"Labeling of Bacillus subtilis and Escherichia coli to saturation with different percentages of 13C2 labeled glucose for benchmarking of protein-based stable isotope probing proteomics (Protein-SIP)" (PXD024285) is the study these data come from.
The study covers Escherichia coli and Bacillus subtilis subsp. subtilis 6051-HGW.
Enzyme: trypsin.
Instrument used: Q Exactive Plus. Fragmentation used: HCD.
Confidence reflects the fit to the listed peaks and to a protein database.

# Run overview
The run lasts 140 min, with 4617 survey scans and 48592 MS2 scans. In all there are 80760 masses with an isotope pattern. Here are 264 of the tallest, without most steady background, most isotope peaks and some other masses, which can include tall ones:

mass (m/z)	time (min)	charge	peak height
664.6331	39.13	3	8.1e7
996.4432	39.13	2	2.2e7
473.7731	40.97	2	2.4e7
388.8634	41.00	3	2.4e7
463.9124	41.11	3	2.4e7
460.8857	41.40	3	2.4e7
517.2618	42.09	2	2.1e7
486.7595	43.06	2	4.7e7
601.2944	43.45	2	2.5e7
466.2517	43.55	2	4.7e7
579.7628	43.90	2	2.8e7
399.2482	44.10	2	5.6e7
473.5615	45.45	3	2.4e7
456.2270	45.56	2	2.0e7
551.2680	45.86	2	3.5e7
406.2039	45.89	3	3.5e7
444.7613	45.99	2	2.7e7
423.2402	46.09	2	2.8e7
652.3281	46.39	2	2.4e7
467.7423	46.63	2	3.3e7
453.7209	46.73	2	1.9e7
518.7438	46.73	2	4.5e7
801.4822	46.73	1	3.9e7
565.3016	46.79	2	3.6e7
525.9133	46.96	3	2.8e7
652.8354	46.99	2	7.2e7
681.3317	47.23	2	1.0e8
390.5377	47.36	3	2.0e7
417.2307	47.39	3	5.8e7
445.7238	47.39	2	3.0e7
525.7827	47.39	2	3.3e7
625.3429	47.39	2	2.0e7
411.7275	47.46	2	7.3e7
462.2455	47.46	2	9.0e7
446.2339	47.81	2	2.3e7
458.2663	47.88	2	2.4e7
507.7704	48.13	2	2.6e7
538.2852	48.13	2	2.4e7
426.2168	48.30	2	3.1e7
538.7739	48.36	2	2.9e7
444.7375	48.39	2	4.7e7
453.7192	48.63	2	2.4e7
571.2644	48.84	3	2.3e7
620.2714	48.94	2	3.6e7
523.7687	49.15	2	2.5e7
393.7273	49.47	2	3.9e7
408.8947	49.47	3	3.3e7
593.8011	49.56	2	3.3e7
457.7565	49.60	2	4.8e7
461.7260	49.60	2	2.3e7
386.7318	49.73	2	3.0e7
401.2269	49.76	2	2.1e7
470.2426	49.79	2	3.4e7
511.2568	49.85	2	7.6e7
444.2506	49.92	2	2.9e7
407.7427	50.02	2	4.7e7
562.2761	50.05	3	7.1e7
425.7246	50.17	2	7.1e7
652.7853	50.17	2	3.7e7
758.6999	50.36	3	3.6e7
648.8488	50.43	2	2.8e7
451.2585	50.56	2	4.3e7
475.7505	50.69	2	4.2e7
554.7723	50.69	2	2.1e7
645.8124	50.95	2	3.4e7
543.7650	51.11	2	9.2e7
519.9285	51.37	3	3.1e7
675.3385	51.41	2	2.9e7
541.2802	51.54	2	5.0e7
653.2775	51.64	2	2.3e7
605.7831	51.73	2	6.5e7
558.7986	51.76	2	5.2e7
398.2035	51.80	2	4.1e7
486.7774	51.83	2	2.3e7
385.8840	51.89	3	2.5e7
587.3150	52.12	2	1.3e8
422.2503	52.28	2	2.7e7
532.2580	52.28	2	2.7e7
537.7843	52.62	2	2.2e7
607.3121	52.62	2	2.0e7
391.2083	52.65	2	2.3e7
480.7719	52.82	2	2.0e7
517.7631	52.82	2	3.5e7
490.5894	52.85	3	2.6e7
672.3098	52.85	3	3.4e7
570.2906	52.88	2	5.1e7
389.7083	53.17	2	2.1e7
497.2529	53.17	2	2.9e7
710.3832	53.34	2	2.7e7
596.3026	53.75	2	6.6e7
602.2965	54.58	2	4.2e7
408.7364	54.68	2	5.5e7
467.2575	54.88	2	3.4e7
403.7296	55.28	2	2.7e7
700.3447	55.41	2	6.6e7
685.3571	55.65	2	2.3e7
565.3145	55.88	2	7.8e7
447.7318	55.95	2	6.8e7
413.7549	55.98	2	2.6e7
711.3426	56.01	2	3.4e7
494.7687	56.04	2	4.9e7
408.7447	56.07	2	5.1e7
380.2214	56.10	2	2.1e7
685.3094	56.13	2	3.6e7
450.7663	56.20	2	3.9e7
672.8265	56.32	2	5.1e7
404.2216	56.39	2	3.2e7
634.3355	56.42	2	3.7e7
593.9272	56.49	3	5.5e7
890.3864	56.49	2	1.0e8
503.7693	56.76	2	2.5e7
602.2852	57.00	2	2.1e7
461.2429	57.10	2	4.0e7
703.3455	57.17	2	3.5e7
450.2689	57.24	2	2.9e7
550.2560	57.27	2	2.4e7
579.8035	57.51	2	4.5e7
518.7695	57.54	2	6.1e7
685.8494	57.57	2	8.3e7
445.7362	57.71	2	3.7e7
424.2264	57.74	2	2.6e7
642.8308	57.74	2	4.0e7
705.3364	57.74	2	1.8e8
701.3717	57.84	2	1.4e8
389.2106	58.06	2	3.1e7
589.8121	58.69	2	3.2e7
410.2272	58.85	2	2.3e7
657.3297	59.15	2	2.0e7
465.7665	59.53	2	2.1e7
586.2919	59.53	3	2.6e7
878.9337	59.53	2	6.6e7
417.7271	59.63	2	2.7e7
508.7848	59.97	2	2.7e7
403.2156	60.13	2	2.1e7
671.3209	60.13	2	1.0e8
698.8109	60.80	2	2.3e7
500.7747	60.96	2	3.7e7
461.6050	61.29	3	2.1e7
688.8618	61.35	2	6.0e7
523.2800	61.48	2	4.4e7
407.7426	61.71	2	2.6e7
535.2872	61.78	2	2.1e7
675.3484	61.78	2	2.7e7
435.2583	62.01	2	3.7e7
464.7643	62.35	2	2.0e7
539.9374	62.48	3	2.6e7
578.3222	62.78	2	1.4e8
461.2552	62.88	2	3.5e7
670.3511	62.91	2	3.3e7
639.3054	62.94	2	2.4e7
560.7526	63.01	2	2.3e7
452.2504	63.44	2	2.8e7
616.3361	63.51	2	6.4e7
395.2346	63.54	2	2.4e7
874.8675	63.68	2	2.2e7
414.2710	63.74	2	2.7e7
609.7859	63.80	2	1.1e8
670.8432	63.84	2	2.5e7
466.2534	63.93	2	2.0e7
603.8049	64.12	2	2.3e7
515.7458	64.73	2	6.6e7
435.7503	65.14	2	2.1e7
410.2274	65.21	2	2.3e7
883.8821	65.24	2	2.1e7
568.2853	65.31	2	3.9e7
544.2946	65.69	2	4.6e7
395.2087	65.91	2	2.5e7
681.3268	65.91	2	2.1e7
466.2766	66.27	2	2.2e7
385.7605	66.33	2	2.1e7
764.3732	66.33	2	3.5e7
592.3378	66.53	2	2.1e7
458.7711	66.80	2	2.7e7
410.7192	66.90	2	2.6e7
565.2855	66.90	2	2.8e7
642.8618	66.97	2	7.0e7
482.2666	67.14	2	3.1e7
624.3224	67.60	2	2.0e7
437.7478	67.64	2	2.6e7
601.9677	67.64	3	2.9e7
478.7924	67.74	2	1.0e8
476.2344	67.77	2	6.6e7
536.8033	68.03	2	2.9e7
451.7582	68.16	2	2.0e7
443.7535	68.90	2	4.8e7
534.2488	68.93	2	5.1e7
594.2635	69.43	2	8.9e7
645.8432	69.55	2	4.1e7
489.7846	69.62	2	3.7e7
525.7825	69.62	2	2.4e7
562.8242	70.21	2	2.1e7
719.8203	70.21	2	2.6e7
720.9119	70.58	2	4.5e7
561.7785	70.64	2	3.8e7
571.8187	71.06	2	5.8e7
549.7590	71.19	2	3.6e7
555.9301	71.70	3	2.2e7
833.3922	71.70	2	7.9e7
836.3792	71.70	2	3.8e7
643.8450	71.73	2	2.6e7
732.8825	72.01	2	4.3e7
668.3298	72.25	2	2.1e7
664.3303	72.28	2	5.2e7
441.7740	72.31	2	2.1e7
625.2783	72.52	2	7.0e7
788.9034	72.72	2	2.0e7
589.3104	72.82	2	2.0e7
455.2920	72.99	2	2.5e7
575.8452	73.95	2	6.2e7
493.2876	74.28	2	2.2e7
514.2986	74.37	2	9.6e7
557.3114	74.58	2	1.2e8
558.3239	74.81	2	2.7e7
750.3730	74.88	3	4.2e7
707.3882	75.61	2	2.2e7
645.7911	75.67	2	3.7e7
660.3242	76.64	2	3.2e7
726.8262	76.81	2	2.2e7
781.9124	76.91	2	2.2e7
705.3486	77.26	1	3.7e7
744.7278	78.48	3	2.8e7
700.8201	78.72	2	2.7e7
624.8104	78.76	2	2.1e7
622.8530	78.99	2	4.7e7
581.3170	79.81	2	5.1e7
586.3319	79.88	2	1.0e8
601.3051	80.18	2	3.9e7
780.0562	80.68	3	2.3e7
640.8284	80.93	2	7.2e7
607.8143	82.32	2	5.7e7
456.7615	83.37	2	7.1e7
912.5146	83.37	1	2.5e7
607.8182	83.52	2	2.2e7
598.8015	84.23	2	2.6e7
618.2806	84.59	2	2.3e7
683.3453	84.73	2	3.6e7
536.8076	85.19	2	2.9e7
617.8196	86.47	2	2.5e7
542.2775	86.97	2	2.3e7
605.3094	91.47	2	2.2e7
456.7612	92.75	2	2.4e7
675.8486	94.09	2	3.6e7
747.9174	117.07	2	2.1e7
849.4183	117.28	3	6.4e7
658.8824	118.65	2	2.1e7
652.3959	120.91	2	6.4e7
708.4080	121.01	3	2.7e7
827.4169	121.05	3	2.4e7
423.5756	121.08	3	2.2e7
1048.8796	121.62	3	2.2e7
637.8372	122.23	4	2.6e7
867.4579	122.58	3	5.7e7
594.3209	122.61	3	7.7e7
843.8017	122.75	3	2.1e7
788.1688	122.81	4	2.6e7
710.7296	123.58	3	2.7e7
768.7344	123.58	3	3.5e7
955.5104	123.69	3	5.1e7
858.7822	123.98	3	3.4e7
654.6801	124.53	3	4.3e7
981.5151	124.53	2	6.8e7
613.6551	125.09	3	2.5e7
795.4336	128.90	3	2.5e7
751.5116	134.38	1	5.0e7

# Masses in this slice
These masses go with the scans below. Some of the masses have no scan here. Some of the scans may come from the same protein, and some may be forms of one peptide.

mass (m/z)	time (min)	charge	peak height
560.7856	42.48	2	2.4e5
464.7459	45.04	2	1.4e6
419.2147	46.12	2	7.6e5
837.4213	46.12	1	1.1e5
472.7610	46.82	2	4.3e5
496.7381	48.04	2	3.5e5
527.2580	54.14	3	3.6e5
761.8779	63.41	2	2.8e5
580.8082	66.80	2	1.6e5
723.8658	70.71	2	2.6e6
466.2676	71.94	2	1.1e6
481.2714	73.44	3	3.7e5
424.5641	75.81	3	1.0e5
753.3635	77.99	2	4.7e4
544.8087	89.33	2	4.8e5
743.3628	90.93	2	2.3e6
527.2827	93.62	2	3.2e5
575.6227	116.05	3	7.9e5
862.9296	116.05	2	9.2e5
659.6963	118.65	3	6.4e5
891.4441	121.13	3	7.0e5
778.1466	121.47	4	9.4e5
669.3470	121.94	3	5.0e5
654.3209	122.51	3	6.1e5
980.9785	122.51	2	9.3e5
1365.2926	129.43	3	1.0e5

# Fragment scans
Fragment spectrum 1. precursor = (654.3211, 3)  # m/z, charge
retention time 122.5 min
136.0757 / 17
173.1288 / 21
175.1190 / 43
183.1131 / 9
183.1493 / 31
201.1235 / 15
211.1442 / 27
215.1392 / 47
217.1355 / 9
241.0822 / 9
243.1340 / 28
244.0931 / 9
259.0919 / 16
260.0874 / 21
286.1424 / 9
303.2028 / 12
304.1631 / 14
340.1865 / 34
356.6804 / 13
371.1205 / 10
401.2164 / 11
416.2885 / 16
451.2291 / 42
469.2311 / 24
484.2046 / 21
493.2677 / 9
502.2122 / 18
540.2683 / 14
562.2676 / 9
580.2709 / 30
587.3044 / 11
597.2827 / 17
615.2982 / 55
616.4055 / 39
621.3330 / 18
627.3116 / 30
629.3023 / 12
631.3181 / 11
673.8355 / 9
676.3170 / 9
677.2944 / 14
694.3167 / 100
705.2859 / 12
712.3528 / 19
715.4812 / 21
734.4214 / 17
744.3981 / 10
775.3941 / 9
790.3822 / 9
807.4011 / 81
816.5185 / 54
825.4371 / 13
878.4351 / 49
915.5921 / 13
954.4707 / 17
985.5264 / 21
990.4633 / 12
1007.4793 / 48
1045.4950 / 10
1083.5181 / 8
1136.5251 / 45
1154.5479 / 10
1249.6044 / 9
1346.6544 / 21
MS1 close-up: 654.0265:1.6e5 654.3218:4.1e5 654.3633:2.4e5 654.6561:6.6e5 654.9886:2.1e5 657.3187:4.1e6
Matches:
* LESGDLPLEEALNEFER (almost certain)
Protein: Exodeoxyribonuclease 7 small subunit (xseB, P0A8H1)
Peak annotations: 175.1190 [y(1)]; 304.1631 [y(2)]; 451.2291 [y(3)]; 580.2709 [y(4)]; 694.3167 [y(5)]; 807.4011 [y(6)]; 878.4351 [y(7)]; 1007.4793 [y(8)]; 1136.5251 [y(9)]; 1249.6044 [y(10)]; 1346.6544 [y(11)]; 673.8355 [y(11)++]; 243.1340 [b(2)]; 502.2122 [b(5)]; 615.2982 [b(6)]; 712.3528 [b(7)]; 825.4371 [b(8)]; 954.4707 [b(9)]; 1083.5181 [b(10)]; 1154.5479 [b(11)]; 562.2676 [y(4)-H2O]; 677.2944 [y(5)-NH3]; 790.3822 [y(6)-NH3]; 990.4633 [y(8)-NH3]; 484.2046 [b(5)-H2O]; 597.2827 [b(6)-H2O]; 215.1392 [a(2)]; 587.3044 [a(6)]; 183.1493 [internal LP-CO]; 211.1442 [internal LP]; 241.0822 [internal EE-H2O]; 244.0931 [internal NE]; 259.0919 [internal EE]; 260.0874 [internal SGD]; 340.1865 [internal PLE]; 469.2311 [internal PLEE]; 540.2683 [internal PLEEA]

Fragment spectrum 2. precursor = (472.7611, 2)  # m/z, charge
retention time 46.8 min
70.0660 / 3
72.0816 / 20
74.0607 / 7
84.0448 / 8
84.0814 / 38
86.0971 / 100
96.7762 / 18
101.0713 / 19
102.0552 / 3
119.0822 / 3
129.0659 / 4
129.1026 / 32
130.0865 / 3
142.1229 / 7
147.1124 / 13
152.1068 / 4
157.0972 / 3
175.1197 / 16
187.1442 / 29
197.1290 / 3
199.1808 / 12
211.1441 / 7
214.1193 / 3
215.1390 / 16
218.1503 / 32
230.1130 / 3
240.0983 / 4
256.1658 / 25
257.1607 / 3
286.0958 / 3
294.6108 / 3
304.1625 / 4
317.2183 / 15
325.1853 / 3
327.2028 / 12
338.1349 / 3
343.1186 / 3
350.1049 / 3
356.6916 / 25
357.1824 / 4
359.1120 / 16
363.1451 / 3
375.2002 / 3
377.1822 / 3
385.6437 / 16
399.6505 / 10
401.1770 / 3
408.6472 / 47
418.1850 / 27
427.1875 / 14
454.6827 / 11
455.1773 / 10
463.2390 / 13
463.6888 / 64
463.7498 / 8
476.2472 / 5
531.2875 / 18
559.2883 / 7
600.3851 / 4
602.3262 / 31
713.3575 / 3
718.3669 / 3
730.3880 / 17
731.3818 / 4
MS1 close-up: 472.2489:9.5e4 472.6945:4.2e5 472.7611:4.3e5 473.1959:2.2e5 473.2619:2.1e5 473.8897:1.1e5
Matches:
* LTQALNER (almost certain)
Protein: Murein hydrolase activator EnvC (envC, P37690)
Peak annotations: 175.1197 [y(1)]; 304.1625 [y(2)]; 531.2875 [y(4)]; 602.3262 [y(5)]; 730.3880 [y(6)]; 215.1390 [b(2)]; 401.1770 [y(3)-NH3]; 713.3575 [y(6)-NH3]; 356.6916 [y(6)-H2O++]; 357.1824 [y(6)-NH3++]; 197.1290 [b(2)-H2O]; 325.1853 [b(3)-H2O]; 187.1442 [a(2)]; 463.7498 [parent-H2O++]; 74.0607 [Imm-T]; 84.0448 [Imm-E-H2O]; 86.0971 [Imm-L/I]; 101.0713 [Imm-Q]; 102.0552 [Imm-E]

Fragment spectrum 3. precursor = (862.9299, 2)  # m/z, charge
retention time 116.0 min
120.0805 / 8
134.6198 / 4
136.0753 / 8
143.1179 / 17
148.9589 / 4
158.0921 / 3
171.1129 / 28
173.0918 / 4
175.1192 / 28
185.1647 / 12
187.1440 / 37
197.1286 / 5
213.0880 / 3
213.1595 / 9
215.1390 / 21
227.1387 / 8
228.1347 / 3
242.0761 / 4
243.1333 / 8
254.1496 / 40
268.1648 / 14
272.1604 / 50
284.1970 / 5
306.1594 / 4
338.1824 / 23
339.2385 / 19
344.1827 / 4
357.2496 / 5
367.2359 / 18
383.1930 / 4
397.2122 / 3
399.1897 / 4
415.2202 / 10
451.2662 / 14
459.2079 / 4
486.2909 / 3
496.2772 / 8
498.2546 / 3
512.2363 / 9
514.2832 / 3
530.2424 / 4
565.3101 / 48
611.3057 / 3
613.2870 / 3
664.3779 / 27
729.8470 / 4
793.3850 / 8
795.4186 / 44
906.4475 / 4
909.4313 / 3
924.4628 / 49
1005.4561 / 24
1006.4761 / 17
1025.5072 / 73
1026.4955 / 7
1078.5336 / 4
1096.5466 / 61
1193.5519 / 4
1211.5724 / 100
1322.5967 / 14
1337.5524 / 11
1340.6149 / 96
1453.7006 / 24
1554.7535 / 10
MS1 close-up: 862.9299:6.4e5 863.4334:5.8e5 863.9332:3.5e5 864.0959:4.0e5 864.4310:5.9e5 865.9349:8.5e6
Matches:
* VATLEDATEMVNLYR (almost certain)
Protein: 2-oxoglutarate dehydrogenase E1 component (sucA, P0AFG5)
Peak annotations: 175.1192 [y(1)]; 338.1824 [y(2)]; 451.2662 [y(3)]; 565.3101 [y(4)]; 664.3779 [y(5)]; 795.4186 [y(6)]; 924.4628 [y(7)]; 1025.5072 [y(8)]; 1096.5466 [y(9)]; 1211.5724 [y(10)]; 1340.6149 [y(11)]; 1453.7006 [y(12)]; 1554.7535 [y(13)]; 171.1129 [b(2)]; 272.1604 [b(3)]; 514.2832 [b(5)]; 158.0921 [y(1)-NH3]; 906.4475 [y(7)-H2O]; 1078.5336 [y(9)-H2O]; 1193.5519 [y(10)-H2O]; 1322.5967 [y(11)-H2O]; 254.1496 [b(3)-H2O]; 367.2359 [b(4)-H2O]; 496.2772 [b(5)-H2O]; 611.3057 [b(6)-H2O]; 143.1179 [a(2)]; 486.2909 [a(5)]; 173.0918 [internal AT]; 187.1440 [internal TL-CO]; 197.1286 [internal TL-H2O]; 215.1390 [internal TL]; 228.1347 [internal NL]; 243.1333 [internal LE]; 344.1827 [internal TLE]; 415.2202 [internal ATLE]; 459.2079 [internal TLED]; 136.0753 [Imm-Y]

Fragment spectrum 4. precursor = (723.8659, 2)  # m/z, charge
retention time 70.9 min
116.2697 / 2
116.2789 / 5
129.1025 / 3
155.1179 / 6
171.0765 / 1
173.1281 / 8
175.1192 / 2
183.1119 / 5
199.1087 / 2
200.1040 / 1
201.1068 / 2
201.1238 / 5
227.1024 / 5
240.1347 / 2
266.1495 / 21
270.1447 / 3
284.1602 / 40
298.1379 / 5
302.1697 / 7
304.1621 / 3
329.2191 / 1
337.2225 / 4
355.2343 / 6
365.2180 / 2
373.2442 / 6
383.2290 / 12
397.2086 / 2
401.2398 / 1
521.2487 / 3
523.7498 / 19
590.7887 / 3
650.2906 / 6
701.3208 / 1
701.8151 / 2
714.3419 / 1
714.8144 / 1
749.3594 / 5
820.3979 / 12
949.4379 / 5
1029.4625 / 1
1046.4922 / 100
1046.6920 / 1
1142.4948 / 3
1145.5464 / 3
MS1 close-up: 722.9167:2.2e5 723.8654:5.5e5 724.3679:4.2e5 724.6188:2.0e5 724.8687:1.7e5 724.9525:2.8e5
Matches:
* ISTVPEAVEMQSR (almost certain)
Protein: 2-oxoglutarate dehydrogenase E1 component (sucA, P0AFG5)
Peak annotations: 175.1192 [y(1)]; 521.2487 [y(4)]; 650.2906 [y(5)]; 749.3594 [y(6)]; 820.3979 [y(7)]; 949.4379 [y(8)]; 1046.4922 [y(9)]; 523.7498 [y(9)++]; 201.1238 [b(2)]; 302.1697 [b(3)]; 401.2398 [b(4)]; 1029.4625 [y(9)-NH3]; 183.1119 [b(2)-H2O]; 284.1602 [b(3)-H2O]; 383.2290 [b(4)-H2O]; 173.1281 [a(2)]; 373.2442 [a(4)]; 199.1087 [internal PE-CO]; 227.1024 [internal PE]; 298.1379 [internal PEA]; 397.2086 [internal VPEA]

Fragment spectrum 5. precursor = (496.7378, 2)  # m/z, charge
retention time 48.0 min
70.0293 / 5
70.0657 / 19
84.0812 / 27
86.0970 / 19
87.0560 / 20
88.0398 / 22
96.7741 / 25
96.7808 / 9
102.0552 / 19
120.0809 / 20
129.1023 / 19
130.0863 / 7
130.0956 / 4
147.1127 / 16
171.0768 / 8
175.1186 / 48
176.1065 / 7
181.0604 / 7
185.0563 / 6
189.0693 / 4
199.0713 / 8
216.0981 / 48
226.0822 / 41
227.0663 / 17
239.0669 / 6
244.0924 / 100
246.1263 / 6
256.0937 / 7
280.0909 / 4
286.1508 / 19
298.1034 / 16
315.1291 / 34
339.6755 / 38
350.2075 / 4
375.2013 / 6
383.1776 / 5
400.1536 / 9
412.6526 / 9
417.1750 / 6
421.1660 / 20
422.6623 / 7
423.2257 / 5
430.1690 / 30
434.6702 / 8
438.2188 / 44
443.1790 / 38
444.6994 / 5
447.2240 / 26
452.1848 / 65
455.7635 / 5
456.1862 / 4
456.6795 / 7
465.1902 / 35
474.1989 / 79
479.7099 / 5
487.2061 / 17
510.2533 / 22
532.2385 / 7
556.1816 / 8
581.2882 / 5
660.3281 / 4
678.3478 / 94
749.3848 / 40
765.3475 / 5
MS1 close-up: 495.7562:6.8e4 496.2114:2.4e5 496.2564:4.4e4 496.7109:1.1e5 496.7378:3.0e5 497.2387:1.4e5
Matches:
* NEAPASFEK (almost certain)
Protein: Exodeoxyribonuclease 7 small subunit (xseB, P0A8H1)
Peak annotations: 147.1127 [y(1)]; 423.2257 [y(3)]; 510.2533 [y(4)]; 581.2882 [y(5)]; 678.3478 [y(6)]; 339.6755 [y(6)++]; 749.3848 [y(7)]; 375.2013 [y(7)++]; 244.0924 [b(2)]; 315.1291 [b(3)]; 129.1023 [y(1)-H2O]; 130.0863 [y(1)-NH3]; 660.3281 [y(6)-H2O]; 226.0822 [b(2)-H2O]; 227.0663 [b(2)-NH3]; 298.1034 [b(3)-NH3]; 87.0560 [a(1)]; 216.0981 [a(2)]; 532.2385 [internal PASFE]; 70.0657 [Imm-P]; 84.0812 [Imm-K-NH3]; 102.0552 [Imm-E]; 120.0809 [Imm-F]

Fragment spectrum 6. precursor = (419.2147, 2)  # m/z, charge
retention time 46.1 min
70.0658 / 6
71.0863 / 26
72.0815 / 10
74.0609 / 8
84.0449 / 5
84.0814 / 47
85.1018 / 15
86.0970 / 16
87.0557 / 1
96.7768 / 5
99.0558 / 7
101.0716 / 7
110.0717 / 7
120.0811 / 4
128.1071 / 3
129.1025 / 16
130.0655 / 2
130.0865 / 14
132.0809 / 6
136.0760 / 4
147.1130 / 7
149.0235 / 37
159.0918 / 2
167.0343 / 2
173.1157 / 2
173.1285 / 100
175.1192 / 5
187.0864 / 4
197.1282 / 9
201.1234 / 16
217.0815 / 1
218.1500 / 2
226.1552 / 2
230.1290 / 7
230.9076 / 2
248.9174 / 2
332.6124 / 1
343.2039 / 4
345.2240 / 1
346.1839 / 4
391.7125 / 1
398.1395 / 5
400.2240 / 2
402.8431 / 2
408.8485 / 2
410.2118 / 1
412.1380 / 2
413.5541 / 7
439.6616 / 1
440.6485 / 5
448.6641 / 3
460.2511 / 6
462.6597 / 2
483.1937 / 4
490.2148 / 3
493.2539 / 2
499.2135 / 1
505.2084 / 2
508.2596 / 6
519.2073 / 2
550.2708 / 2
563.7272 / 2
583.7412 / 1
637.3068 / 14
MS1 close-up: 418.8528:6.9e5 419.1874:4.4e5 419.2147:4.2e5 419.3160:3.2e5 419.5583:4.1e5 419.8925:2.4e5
Matches:
* TVSGFGNR (almost certain)
Protein: UPF0502 protein YceH (yceH, Q8X8M9)
Peak annotations: 175.1192 [y(1)]; 346.1839 [y(3)]; 493.2539 [y(4)]; 550.2708 [y(5)]; 637.3068 [y(6)]; 201.1234 [b(2)]; 74.0609 [a(1)]; 173.1285 [a(2)]; 410.2118 [parent-H2O++]; 72.0815 [Imm-V]; 87.0557 [Imm-N]; 120.0811 [Imm-F]

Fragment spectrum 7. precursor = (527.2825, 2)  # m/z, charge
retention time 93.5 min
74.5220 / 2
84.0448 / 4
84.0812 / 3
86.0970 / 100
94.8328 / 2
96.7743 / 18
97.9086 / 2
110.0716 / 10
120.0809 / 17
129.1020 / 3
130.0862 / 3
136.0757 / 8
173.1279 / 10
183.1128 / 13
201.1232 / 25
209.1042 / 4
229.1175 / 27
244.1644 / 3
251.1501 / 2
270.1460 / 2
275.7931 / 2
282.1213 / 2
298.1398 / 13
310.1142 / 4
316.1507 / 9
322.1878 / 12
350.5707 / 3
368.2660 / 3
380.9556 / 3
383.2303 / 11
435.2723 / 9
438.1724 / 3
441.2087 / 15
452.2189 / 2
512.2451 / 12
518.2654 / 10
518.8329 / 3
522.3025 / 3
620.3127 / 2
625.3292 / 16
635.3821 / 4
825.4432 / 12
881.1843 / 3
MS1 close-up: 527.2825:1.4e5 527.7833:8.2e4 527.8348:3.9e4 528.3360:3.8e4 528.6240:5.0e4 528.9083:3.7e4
Matches:
* LDSLLAHLGD (almost certain)
Protein: UPF0502 protein YceH (yceH, Q8X8M9)
Peak annotations: 441.2087 [y(4)]; 512.2451 [y(5)]; 625.3292 [y(6)]; 825.4432 [y(8)]; 229.1175 [b(2)]; 316.1507 [b(3)]; 298.1398 [b(3)-H2O]; 201.1232 [a(2)]; 209.1042 [internal AH]; 251.1501 [internal HL]; 322.1878 [internal LAH]; 435.2723 [internal LLAH]; 86.0970 [Imm-L/I]; 110.0716 [Imm-H]

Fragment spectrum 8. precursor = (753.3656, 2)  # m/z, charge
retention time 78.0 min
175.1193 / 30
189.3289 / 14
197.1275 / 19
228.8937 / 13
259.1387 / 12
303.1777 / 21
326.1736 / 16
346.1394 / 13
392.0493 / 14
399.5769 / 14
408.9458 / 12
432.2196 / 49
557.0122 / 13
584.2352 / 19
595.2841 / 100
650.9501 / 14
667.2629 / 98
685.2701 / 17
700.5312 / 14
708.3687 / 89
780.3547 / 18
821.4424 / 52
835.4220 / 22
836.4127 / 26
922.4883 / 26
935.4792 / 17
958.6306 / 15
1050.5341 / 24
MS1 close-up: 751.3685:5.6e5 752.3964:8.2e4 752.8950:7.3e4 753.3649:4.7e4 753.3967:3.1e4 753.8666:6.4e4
Matches:
* (-17.03)-QSEQQTLLYEQR (almost certain)
Protein: Murein hydrolase activator EnvC (envC, P37690)
Peak annotations: 175.1193 [y(1)]; 303.1777 [y(2)]; 432.2196 [y(3)]; 595.2841 [y(4)]; 708.3687 [y(5)]; 821.4424 [y(6)]; 584.2352 [b(5)]; 667.2629 [b(6)-H2O]; 780.3547 [b(7)-H2O]

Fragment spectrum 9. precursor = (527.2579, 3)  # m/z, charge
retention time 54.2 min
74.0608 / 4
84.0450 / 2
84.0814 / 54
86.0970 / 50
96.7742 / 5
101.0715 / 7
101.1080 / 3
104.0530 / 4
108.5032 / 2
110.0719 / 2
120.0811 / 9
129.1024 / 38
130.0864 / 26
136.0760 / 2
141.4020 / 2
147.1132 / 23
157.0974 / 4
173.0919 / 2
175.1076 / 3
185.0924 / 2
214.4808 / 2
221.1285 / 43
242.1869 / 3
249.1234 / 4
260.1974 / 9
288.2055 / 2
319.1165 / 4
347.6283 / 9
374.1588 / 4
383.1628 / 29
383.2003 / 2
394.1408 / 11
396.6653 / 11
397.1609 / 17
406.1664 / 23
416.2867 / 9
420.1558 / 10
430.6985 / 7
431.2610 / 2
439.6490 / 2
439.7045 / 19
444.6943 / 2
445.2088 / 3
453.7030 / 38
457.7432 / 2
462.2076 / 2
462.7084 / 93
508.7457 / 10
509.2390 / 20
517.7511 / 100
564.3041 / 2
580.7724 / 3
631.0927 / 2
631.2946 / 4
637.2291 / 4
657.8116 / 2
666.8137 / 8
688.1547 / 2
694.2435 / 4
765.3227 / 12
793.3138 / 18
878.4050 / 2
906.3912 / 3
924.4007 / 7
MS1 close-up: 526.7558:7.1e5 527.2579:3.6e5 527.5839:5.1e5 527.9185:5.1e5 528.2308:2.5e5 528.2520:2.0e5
Matches:
* FTGGISQLDDAAEQK (about even)
Protein: Xylose import ATP-binding protein XylG (xylG, Q8XDM1), if the peptide is right
Peak annotations: 147.1132 [y(1)]; 74.0608 [y(1)++]; 445.2088 [y(8)++]; 509.2390 [y(9)++]; 249.1234 [b(2)]; 129.1024 [y(1)-H2O]; 130.0864 [y(1)-NH3]; 657.8116 [y(13)-NH3++]; 221.1285 [a(2)]; 84.0450 [Imm-E-H2O]; 84.0814 [Imm-K-NH3]; 86.0970 [Imm-L/I]; 101.0715 [Imm-Q]; 101.1080 [Imm-K]; 120.0811 [Imm-F]

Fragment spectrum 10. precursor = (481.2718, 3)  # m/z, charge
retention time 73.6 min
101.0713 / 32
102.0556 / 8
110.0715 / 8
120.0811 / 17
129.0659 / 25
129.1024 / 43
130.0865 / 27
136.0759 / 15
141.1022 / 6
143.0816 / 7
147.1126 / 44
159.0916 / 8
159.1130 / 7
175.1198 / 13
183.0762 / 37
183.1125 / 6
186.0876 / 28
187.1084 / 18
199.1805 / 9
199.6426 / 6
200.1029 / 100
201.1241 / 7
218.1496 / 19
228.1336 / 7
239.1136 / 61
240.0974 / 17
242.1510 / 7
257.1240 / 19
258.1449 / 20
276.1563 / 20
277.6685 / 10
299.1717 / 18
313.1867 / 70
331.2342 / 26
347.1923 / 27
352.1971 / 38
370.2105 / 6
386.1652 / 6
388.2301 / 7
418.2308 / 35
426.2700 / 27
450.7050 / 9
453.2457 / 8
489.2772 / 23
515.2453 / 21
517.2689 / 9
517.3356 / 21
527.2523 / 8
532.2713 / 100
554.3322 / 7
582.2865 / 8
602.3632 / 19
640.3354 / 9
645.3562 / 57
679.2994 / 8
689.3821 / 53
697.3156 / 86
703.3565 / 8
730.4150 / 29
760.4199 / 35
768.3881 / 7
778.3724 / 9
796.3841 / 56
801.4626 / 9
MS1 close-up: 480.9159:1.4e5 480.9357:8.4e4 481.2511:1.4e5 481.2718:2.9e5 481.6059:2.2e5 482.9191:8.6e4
Matches: no reliable match
Some peaks fit a peptide that may have been co-isolated: THLTEDVINAAEK, 3+, precursor 480.92. Ions: 147.1126 [y(1)]; 239.1136 [b(2)]; 276.1563 [y(2)]; 347.1923 [y(3)]; 352.1971 [b(3)]; 418.2308 [y(4)]; 453.2457 [b(4)]; 532.2713 [y(5)]; 582.2865 [b(5)]; 645.3562 [y(6)]; 697.3156 [b(6)]; 796.3841 [b(7)]

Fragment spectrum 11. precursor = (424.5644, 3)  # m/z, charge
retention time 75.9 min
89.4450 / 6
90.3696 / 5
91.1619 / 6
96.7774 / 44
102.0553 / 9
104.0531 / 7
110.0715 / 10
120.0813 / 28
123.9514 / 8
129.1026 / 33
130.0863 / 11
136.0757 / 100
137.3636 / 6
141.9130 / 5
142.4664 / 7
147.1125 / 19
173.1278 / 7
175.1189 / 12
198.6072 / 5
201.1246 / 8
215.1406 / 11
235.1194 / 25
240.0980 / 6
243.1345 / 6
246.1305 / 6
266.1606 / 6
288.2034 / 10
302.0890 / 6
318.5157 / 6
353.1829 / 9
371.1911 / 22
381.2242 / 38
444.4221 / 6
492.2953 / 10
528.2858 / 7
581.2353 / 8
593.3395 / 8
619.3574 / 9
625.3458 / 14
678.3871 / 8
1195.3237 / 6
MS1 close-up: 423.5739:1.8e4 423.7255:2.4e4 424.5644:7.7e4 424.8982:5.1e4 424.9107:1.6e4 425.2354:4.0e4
Matches:
* IEQLYPFPHK (almost certain)
Protein: 2-oxoglutarate dehydrogenase E1 component (sucA, P0AFG5)
Peak annotations: 147.1125 [y(1)]; 381.2242 [y(3)]; 528.2858 [y(4)]; 625.3458 [y(5)]; 243.1345 [b(2)]; 371.1911 [b(3)]; 129.1026 [y(1)-H2O]; 130.0863 [y(1)-NH3]; 266.1606 [y(2)-H2O]; 353.1829 [b(3)-H2O]; 215.1406 [a(2)]; 235.1194 [internal PH]; 102.0553 [Imm-E]; 110.0715 [Imm-H]; 120.0813 [Imm-F]; 136.0757 [Imm-Y]

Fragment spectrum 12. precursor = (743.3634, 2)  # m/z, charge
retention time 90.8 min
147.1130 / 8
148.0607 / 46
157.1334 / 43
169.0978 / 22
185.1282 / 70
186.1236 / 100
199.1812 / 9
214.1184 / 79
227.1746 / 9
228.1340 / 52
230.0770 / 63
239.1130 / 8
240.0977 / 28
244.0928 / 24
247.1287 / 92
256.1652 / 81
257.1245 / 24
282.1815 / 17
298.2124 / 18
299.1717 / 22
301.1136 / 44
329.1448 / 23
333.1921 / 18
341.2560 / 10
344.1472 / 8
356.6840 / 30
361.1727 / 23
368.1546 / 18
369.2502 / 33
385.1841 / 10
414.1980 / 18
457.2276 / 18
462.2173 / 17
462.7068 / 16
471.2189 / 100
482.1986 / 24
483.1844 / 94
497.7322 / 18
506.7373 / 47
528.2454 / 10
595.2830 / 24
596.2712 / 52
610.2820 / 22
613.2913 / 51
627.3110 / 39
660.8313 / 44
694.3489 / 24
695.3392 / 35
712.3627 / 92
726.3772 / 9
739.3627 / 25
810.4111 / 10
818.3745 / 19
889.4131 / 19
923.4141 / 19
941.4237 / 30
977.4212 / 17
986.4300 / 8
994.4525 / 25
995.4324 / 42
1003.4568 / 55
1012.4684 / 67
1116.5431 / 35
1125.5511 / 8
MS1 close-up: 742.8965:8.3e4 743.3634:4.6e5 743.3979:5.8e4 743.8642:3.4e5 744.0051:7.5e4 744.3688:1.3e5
Matches:
* QQQDLVNDALNVE (almost certain)
Protein: 2-oxoglutarate dehydrogenase E1 component (sucA, P0AFG5)
Peak annotations: 148.0607 [y(1)]; 247.1287 [y(2)]; 361.1727 [y(3)]; 257.1245 [b(2)]; 385.1841 [b(3)]; 613.2913 [b(5)]; 712.3627 [b(6)]; 941.4237 [b(8)]; 1012.4684 [b(9)]; 1125.5511 [b(10)]; 344.1472 [y(3)-NH3]; 457.2276 [y(4)-NH3]; 239.1130 [b(2)-H2O]; 240.0977 [b(2)-NH3]; 368.1546 [b(3)-NH3]; 482.1986 [b(4)-H2O]; 483.1844 [b(4)-NH3]; 595.2830 [b(5)-H2O]; 596.2712 [b(5)-NH3]; 694.3489 [b(6)-H2O]; 695.3392 [b(6)-NH3]; 923.4141 [b(8)-H2O]; 994.4525 [b(9)-H2O]; 995.4324 [b(9)-NH3]; 299.1717 [internal ALN]; 301.1136 [internal NDA]; 329.1448 [internal VND]; 414.1980 [internal NDAL]

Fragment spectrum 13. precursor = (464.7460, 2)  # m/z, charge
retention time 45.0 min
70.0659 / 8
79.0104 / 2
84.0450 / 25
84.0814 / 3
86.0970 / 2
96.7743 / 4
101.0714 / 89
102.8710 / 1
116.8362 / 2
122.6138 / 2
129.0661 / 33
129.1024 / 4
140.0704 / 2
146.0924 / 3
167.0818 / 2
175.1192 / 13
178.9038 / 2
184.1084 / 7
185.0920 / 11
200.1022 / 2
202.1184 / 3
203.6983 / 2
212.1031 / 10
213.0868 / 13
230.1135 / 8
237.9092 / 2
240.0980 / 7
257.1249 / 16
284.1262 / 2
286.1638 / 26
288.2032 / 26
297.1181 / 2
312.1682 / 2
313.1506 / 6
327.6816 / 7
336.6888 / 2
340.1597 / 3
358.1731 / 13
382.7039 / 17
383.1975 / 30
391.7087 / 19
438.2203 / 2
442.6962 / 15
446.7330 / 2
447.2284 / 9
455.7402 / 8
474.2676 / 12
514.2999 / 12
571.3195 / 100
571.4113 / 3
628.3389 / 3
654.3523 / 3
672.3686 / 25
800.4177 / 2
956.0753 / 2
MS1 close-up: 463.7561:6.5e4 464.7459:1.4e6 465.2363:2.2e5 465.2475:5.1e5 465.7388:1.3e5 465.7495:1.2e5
Matches:
* GAQTPGELR (almost certain)
Protein: UPF0502 protein YceH (yceH, Q8X8M9)
Peak annotations: 175.1192 [y(1)]; 288.2032 [y(2)]; 474.2676 [y(4)]; 571.3195 [y(5)]; 286.1638 [y(5)++]; 672.3686 [y(6)]; 336.6888 [y(6)++]; 129.0661 [b(2)]; 257.1249 [b(3)]; 358.1731 [b(4)]; 654.3523 [y(6)-H2O]; 327.6816 [y(6)-H2O++]; 391.7087 [y(7)-H2O++]; 240.0980 [b(3)-NH3]; 340.1597 [b(4)-H2O]; 101.0714 [a(2)]; 455.7402 [parent-H2O++]; 200.1022 [internal AQ]; 202.1184 [internal QT-CO]; 212.1031 [internal QT-H2O]; 230.1135 [internal QT]; 284.1262 [internal PGE]; 70.0659 [Imm-P]; 84.0450 [Imm-E-H2O]; 86.0970 [Imm-L/I]

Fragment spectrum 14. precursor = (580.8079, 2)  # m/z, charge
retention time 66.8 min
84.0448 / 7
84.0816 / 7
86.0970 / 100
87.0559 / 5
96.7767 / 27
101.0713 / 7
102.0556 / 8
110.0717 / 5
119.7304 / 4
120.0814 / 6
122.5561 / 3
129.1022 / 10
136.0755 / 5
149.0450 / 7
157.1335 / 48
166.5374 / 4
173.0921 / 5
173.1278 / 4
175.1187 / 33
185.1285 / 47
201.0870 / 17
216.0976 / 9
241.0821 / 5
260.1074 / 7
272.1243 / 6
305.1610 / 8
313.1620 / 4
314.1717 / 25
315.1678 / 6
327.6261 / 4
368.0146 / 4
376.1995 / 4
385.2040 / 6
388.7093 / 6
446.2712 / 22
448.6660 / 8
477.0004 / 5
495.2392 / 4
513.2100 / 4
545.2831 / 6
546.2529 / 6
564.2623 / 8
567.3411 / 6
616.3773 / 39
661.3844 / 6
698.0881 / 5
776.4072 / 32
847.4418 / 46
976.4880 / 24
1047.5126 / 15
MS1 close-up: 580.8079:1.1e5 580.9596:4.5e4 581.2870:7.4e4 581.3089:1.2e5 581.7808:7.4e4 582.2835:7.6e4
Matches:
* IAEAC(+57.02)GITGIR (almost certain)
Protein: Pyruvate dehydrogenase [ubiquinone] (poxB, P07003)
Peak annotations: 175.1187 [y(1)]; 446.2712 [y(4)]; 616.3773 [y(6)]; 776.4072 [y(7)]; 388.7093 [y(7)++]; 847.4418 [y(8)]; 976.4880 [y(9)]; 185.1285 [b(2)]; 314.1717 [b(3)]; 385.2040 [b(4)]; 157.1335 [a(2)]; 173.0921 [internal AE-CO]; 201.0870 [internal AE]; 272.1243 [internal AEA]; 84.0448 [Imm-E-H2O]; 86.0970 [Imm-L/I]; 102.0556 [Imm-E]

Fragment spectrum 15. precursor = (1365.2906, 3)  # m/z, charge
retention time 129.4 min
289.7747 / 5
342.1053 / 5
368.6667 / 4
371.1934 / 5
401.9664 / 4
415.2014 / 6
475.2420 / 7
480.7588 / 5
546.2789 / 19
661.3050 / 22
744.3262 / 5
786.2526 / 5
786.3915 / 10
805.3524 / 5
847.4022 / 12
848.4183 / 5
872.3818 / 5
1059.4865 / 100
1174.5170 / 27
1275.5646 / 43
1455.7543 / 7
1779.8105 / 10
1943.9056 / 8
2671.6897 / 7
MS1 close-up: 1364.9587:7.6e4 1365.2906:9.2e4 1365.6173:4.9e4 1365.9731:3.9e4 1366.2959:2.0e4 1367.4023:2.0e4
Matches:
* AWLDSSYLSGANQSWIEQLYEDFLTDPDSVDANWR with an M+2 precursor (about even)
Protein: 2-oxoglutarate dehydrogenase E1 component (sucA, P0AFG5), if the peptide is right
Peak annotations: 475.2420 [y(3)]; 546.2789 [y(4)]; 661.3050 [y(5)]; 847.4022 [y(7)]; 1059.4865 [y(9)]; 1174.5170 [y(10)]; 1275.5646 [y(11)]; 415.2014 [y(7)-H2O++]; 805.3524 [b(7)-H2O]; 371.1934 [internal IEQ]

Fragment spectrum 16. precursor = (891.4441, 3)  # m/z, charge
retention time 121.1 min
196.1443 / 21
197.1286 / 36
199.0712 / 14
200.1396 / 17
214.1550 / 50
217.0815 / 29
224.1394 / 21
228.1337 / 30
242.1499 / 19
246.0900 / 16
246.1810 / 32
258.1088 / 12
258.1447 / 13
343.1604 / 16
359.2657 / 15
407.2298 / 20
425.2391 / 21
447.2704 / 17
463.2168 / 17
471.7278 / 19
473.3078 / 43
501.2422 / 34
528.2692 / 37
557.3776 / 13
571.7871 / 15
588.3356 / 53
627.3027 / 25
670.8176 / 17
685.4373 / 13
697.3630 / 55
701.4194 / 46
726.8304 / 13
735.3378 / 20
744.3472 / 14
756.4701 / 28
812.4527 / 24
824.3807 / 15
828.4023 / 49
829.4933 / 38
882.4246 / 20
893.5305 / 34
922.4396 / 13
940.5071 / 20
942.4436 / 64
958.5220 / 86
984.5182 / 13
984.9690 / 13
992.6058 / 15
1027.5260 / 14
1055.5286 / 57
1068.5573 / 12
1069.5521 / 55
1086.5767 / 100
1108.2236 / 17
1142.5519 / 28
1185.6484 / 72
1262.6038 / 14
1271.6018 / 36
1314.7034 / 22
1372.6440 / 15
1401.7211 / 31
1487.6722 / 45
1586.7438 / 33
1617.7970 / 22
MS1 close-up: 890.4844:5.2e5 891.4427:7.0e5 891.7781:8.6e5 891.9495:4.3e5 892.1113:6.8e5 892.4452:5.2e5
Matches:
* TNREPVMNLSESEVQEQLDNLVK (almost certain)
Protein: UPF0502 protein YceH (yceH, Q8X8M9)
Peak annotations: 246.1810 [y(2)]; 359.2657 [y(3)]; 473.3078 [y(4)]; 588.3356 [y(5)]; 701.4194 [y(6)]; 958.5220 [y(8)]; 1086.5767 [y(9)]; 1185.6484 [y(10)]; 1314.7034 [y(11)]; 1401.7211 [y(12)]; 1617.7970 [y(14)]; 501.2422 [b(4)]; 697.3630 [b(6)]; 828.4023 [b(7)]; 942.4436 [b(8)]; 471.7278 [b(8)++]; 1055.5286 [b(9)]; 528.2692 [b(9)++]; 1142.5519 [b(10)]; 571.7871 [b(10)++]; 1271.6018 [b(11)]; 1487.6722 [b(13)]; 744.3472 [b(13)++]; 1586.7438 [b(14)]; 812.4527 [y(7)-NH3]; 940.5071 [y(8)-H2O]; 1068.5573 [y(9)-H2O]; 1069.5521 [y(9)-NH3]; 199.0712 [b(2)-NH3]; 463.2168 [b(8)-NH3++]; 627.3027 [b(11)-H2O++]; 670.8176 [b(12)-H2O++]; 735.3378 [b(13)-H2O++]; 197.1286 [internal PV]; 200.1396 [internal NL-CO]; 217.0815 [internal SE]; 228.1337 [internal NL]; 246.0900 [internal MN]; 258.1088 [internal QE]; 343.1604 [internal LDN]
Probable second peptide in the scan: QIVTLTYPHIGNVGTNDADEESSQVHAQGLVIR, 4+, precursor 891.20. Ions: 242.1499 [b(2)]; 557.3776 [y(5)]; 685.4373 [y(6)]; 756.4701 [y(7)]; 893.5305 [y(8)]; 992.6058 [y(9)]

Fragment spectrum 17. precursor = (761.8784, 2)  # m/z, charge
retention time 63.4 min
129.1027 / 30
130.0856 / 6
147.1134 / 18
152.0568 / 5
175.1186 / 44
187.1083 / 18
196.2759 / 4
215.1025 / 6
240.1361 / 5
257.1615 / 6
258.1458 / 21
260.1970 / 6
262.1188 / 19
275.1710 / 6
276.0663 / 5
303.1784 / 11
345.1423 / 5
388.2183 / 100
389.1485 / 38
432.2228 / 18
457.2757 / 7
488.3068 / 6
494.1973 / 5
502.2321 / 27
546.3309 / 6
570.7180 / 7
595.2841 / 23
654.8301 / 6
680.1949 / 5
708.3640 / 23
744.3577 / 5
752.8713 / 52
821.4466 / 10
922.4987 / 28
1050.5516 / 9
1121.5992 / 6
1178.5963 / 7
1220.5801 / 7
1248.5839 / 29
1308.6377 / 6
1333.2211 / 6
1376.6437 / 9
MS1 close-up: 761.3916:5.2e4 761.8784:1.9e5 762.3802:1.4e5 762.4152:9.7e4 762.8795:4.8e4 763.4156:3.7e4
Against scan 8, the neutral mass is about 17.03 Da heavier. The peaks in common include that scan's y(1), y(2), y(3), y(4), y(5) and y(6).
Matches:
* QSEQQTLLYEQR (almost certain)
Protein: Murein hydrolase activator EnvC (envC, P37690)
Peak annotations: 175.1186 [y(1)]; 303.1784 [y(2)]; 432.2228 [y(3)]; 595.2841 [y(4)]; 708.3640 [y(5)]; 821.4466 [y(6)]; 922.4987 [y(7)]; 1050.5516 [y(8)]; 1178.5963 [y(9)]; 345.1423 [b(3)]; 1220.5801 [b(10)]; 752.8713 [parent-H2O++]

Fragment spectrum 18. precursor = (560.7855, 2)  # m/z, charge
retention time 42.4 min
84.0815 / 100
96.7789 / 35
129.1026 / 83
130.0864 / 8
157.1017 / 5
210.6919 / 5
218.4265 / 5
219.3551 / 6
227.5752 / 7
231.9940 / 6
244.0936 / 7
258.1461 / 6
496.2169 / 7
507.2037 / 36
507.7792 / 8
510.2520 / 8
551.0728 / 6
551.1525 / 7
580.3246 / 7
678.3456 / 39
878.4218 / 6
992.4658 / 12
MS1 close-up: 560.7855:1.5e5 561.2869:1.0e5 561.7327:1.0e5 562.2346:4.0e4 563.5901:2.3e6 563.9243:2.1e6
Matches:
* KNEAPASFEK (highly likely)
Protein: Exodeoxyribonuclease 7 small subunit (xseB, P0A8H1)
Peak annotations: 510.2520 [y(4)]; 678.3456 [y(6)]; 878.4218 [y(8)]; 992.4658 [y(9)]; 129.1026 [y(1)-H2O]; 130.0864 [y(1)-NH3]; 258.1461 [y(2)-H2O]; 84.0815 [Imm-K-NH3]

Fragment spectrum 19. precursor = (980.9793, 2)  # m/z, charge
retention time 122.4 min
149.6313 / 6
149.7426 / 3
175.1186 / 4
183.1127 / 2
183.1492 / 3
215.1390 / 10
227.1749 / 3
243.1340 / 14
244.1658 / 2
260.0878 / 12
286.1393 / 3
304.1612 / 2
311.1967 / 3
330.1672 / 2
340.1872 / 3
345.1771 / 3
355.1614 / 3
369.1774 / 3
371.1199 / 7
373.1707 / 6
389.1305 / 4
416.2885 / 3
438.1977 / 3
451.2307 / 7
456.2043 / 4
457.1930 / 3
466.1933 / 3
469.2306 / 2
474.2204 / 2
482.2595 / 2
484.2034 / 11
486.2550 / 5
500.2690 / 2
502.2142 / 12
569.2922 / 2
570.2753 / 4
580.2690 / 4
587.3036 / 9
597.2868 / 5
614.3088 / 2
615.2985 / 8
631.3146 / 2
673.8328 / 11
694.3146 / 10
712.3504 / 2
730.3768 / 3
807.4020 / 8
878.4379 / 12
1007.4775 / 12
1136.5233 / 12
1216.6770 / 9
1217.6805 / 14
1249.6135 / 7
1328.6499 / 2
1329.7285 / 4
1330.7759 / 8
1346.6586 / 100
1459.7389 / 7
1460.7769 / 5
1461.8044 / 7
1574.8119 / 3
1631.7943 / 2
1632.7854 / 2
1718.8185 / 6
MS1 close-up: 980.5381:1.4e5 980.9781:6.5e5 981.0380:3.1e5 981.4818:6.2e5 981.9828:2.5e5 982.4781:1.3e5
The same neutral mass as scan 1, at another charge and at about the same time. Shared peaks include scan 1's y(5), y(6), y(7), y(8), y(9), y(10), y(11) and y(11)++.
Matches:
* LESGDLPLEEALNEFER (almost certain)
Protein: Exodeoxyribonuclease 7 small subunit (xseB, P0A8H1)
Peak annotations: 175.1186 [y(1)]; 304.1612 [y(2)]; 451.2307 [y(3)]; 580.2690 [y(4)]; 694.3146 [y(5)]; 807.4020 [y(6)]; 878.4379 [y(7)]; 1007.4775 [y(8)]; 1136.5233 [y(9)]; 1249.6135 [y(10)]; 1346.6586 [y(11)]; 673.8328 [y(11)++]; 1459.7389 [y(12)]; 730.3768 [y(12)++]; 1631.7943 [y(14)]; 1718.8185 [y(15)]; 243.1340 [b(2)]; 330.1672 [b(3)]; 502.2142 [b(5)]; 615.2985 [b(6)]; 712.3504 [b(7)]; 1328.6499 [y(11)-H2O]; 369.1774 [b(4)-H2O]; 484.2034 [b(5)-H2O]; 597.2868 [b(6)-H2O]; 215.1390 [a(2)]; 474.2204 [a(5)]; 587.3036 [a(6)]; 260.0878 [internal SGD]; 286.1393 [internal GDL]; 340.1872 [internal PLE]; 373.1707 [internal SGDL]; 389.1305 [internal ESGD]; 469.2306 [internal PLEE]; 1632.7854 [y(14) 13C]

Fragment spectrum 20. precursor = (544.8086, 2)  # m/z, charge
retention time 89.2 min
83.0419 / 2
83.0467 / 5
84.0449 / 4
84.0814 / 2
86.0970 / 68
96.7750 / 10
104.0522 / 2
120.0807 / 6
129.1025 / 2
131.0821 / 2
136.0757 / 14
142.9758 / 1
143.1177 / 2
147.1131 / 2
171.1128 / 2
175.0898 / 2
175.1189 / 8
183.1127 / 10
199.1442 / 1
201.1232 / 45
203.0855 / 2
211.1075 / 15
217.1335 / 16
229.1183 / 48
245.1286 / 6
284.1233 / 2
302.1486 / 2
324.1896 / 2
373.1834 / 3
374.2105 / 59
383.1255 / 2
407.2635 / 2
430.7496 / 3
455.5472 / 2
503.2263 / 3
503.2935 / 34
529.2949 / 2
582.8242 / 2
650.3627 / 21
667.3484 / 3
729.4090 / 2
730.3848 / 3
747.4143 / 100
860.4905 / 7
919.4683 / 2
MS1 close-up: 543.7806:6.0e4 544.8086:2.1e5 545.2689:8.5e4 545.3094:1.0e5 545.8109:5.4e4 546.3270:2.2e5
Matches:
* EVIPFGASLR (almost certain)
Protein: 2-oxoglutarate dehydrogenase E1 component (sucA, P0AFG5)
Peak annotations: 175.1189 [y(1)]; 503.2935 [y(5)]; 650.3627 [y(6)]; 747.4143 [y(7)]; 374.2105 [y(7)++]; 860.4905 [y(8)]; 430.7496 [y(8)++]; 229.1183 [b(2)]; 729.4090 [y(7)-H2O]; 730.3848 [y(7)-NH3]; 211.1075 [b(2)-H2O]; 324.1896 [b(3)-H2O]; 201.1232 [a(2)]; 217.1335 [internal PF-CO]; 245.1286 [internal PF]; 302.1486 [internal PFG]; 84.0449 [Imm-E-H2O]; 86.0970 [Imm-L/I]; 120.0807 [Imm-F]

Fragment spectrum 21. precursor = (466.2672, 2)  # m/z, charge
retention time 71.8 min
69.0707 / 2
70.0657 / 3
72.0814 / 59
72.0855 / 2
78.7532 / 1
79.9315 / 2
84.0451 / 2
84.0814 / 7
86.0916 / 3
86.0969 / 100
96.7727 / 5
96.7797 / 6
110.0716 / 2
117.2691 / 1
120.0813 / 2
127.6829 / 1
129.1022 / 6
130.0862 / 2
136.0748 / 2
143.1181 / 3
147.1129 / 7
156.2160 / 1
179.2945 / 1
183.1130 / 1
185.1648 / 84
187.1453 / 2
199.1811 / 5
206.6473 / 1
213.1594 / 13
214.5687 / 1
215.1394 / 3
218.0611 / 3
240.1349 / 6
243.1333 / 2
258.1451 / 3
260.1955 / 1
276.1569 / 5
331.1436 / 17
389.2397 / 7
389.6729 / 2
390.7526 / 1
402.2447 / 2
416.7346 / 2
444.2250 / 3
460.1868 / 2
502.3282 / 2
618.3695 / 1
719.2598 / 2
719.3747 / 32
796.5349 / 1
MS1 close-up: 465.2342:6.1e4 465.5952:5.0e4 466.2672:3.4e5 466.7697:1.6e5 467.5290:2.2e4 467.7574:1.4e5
Matches:
* VIGC(+57.02)LLEK (almost certain)
Protein: UPF0502 protein YceH (yceH, Q8X8M9)
Peak annotations: 147.1129 [y(1)]; 276.1569 [y(2)]; 389.2397 [y(3)]; 502.3282 [y(4)]; 719.3747 [y(6)]; 416.7346 [y(7)++]; 213.1594 [b(2)]; 129.1022 [y(1)-H2O]; 130.0862 [y(1)-NH3]; 258.1451 [y(2)-H2O]; 185.1648 [a(2)]; 215.1394 [internal LE-CO]; 218.0611 [internal GC(+57.02)]; 243.1333 [internal LE]; 331.1436 [internal IGC(+57.02)]; 444.2250 [internal IGC(+57.02)L]; 72.0814 [Imm-V]; 84.0451 [Imm-E-H2O]; 84.0814 [Imm-K-NH3]; 86.0969 [Imm-L/I]

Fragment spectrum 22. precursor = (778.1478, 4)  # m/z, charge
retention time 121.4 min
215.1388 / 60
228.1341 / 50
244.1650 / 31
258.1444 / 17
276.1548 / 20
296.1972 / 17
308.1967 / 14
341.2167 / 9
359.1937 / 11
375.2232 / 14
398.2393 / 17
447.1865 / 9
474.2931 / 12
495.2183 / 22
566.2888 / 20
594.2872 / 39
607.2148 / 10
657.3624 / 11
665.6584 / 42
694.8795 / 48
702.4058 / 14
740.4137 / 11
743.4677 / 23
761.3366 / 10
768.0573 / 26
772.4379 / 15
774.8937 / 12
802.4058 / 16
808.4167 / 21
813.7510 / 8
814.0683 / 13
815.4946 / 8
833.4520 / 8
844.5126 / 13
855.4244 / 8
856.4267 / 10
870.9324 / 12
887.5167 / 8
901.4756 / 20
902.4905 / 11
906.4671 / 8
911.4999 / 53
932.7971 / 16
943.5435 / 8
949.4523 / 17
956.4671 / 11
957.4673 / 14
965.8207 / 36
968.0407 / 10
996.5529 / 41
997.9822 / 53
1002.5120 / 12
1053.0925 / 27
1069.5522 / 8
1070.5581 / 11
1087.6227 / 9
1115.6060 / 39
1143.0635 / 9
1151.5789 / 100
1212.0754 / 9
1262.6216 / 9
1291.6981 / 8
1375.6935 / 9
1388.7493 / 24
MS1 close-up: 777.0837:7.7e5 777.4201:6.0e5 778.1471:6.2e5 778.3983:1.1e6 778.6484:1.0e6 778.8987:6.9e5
Matches:
* LTVDELHPPIPGYEC(+57.02)PPNHQLVEVVEK (almost certain)
Protein: Acetylornithine deacetylase (argE, Q8X742)
Peak annotations: 276.1548 [y(2)]; 375.2232 [y(3)]; 474.2931 [y(4)]; 702.4058 [y(6)]; 815.4946 [y(7)]; 943.5435 [y(8)]; 1291.6981 [y(11)]; 1388.7493 [y(12)]; 694.8795 [y(12)++]; 774.8937 [y(13)++]; 949.4523 [y(16)++]; 997.9822 [y(17)++]; 665.6584 [y(17)+++]; 1151.5789 [y(20)++]; 768.0573 [y(20)+++]; 932.7971 [y(24)+++]; 965.8207 [y(25)+++]; 215.1388 [b(2)]; 808.4167 [b(7)]; 1002.5120 [b(9)]; 1115.6060 [b(10)]; 258.1444 [y(2)-H2O]; 1143.0635 [y(20)-NH3++]; 296.1972 [b(3)-H2O]; 308.1967 [internal PPI]; 341.2167 [internal QLV]; 447.1865 [internal PGYE]; 495.2183 [internal DELH]; 607.2148 [internal PGYEC(+57.02)]

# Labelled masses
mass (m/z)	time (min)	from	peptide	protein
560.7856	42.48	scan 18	KNEAPASFEK	xseB
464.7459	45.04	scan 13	GAQTPGELR	yceH
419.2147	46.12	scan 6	TVSGFGNR	yceH
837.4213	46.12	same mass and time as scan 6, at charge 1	TVSGFGNR	yceH
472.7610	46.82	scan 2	LTQALNER	envC
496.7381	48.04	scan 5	NEAPASFEK	xseB
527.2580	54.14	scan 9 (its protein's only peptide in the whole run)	FTGGISQLDDAAEQK (only a guess)	xylG, if the peptide is right (rests on one peptide)
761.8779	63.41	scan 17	QSEQQTLLYEQR	envC
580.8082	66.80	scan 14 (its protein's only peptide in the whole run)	IAEAC(+57.02)GITGIR	poxB (rests on one peptide)
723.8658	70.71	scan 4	ISTVPEAVEMQSR	sucA
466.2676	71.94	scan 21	VIGC(+57.02)LLEK	yceH
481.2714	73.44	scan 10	unknown	-
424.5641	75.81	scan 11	IEQLYPFPHK	sucA
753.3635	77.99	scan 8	(-17.03)-QSEQQTLLYEQR	envC
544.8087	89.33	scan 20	EVIPFGASLR	sucA
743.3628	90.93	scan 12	QQQDLVNDALNVE	sucA
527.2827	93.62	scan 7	LDSLLAHLGD	yceH
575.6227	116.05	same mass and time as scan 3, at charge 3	VATLEDATEMVNLYR	sucA
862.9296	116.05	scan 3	VATLEDATEMVNLYR	sucA
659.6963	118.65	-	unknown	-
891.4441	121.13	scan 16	TNREPVMNLSESEVQEQLDNLVK	yceH
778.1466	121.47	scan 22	LTVDELHPPIPGYEC(+57.02)PPNHQLVEVVEK	argE
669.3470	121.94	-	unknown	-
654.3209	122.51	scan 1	LESGDLPLEEALNEFER	xseB
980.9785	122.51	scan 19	LESGDLPLEEALNEFER	xseB
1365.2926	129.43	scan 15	AWLDSSYLSGANQSWIEQLYEDFLTDPDSVDANWR with an M+2 precursor (uncertain)	sucA, if the peptide is right

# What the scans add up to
- Scans 1, 5, 18 and 19: 3 peptides of Exodeoxyribonuclease 7 small subunit (xseB, P0A8H1). These scans cover residues 4-13 and 25-41 of its 80 residues.
- Scans 2, 8 and 17: 2 peptides of Murein hydrolase activator EnvC (envC, P37690). These scans cover residues 184-195 and 201-208 of its 419 residues.
- Scans 3, 4, 11, 12 and 20: 5 peptides of 2-oxoglutarate dehydrogenase E1 component (sucA, P0AFG5). These scans cover residues 496-510, 561-573, 845-854, 891-900 and 921-933 of its 933 residues. Scan 15 may belong here too.
- Scans 6, 7, 13, 16 and 21: 5 peptides of UPF0502 protein YceH (yceH, Q8X8M9). These scans cover residues 12-19, 42-64, 70-77, 110-118 and 206-215 of its 215 residues.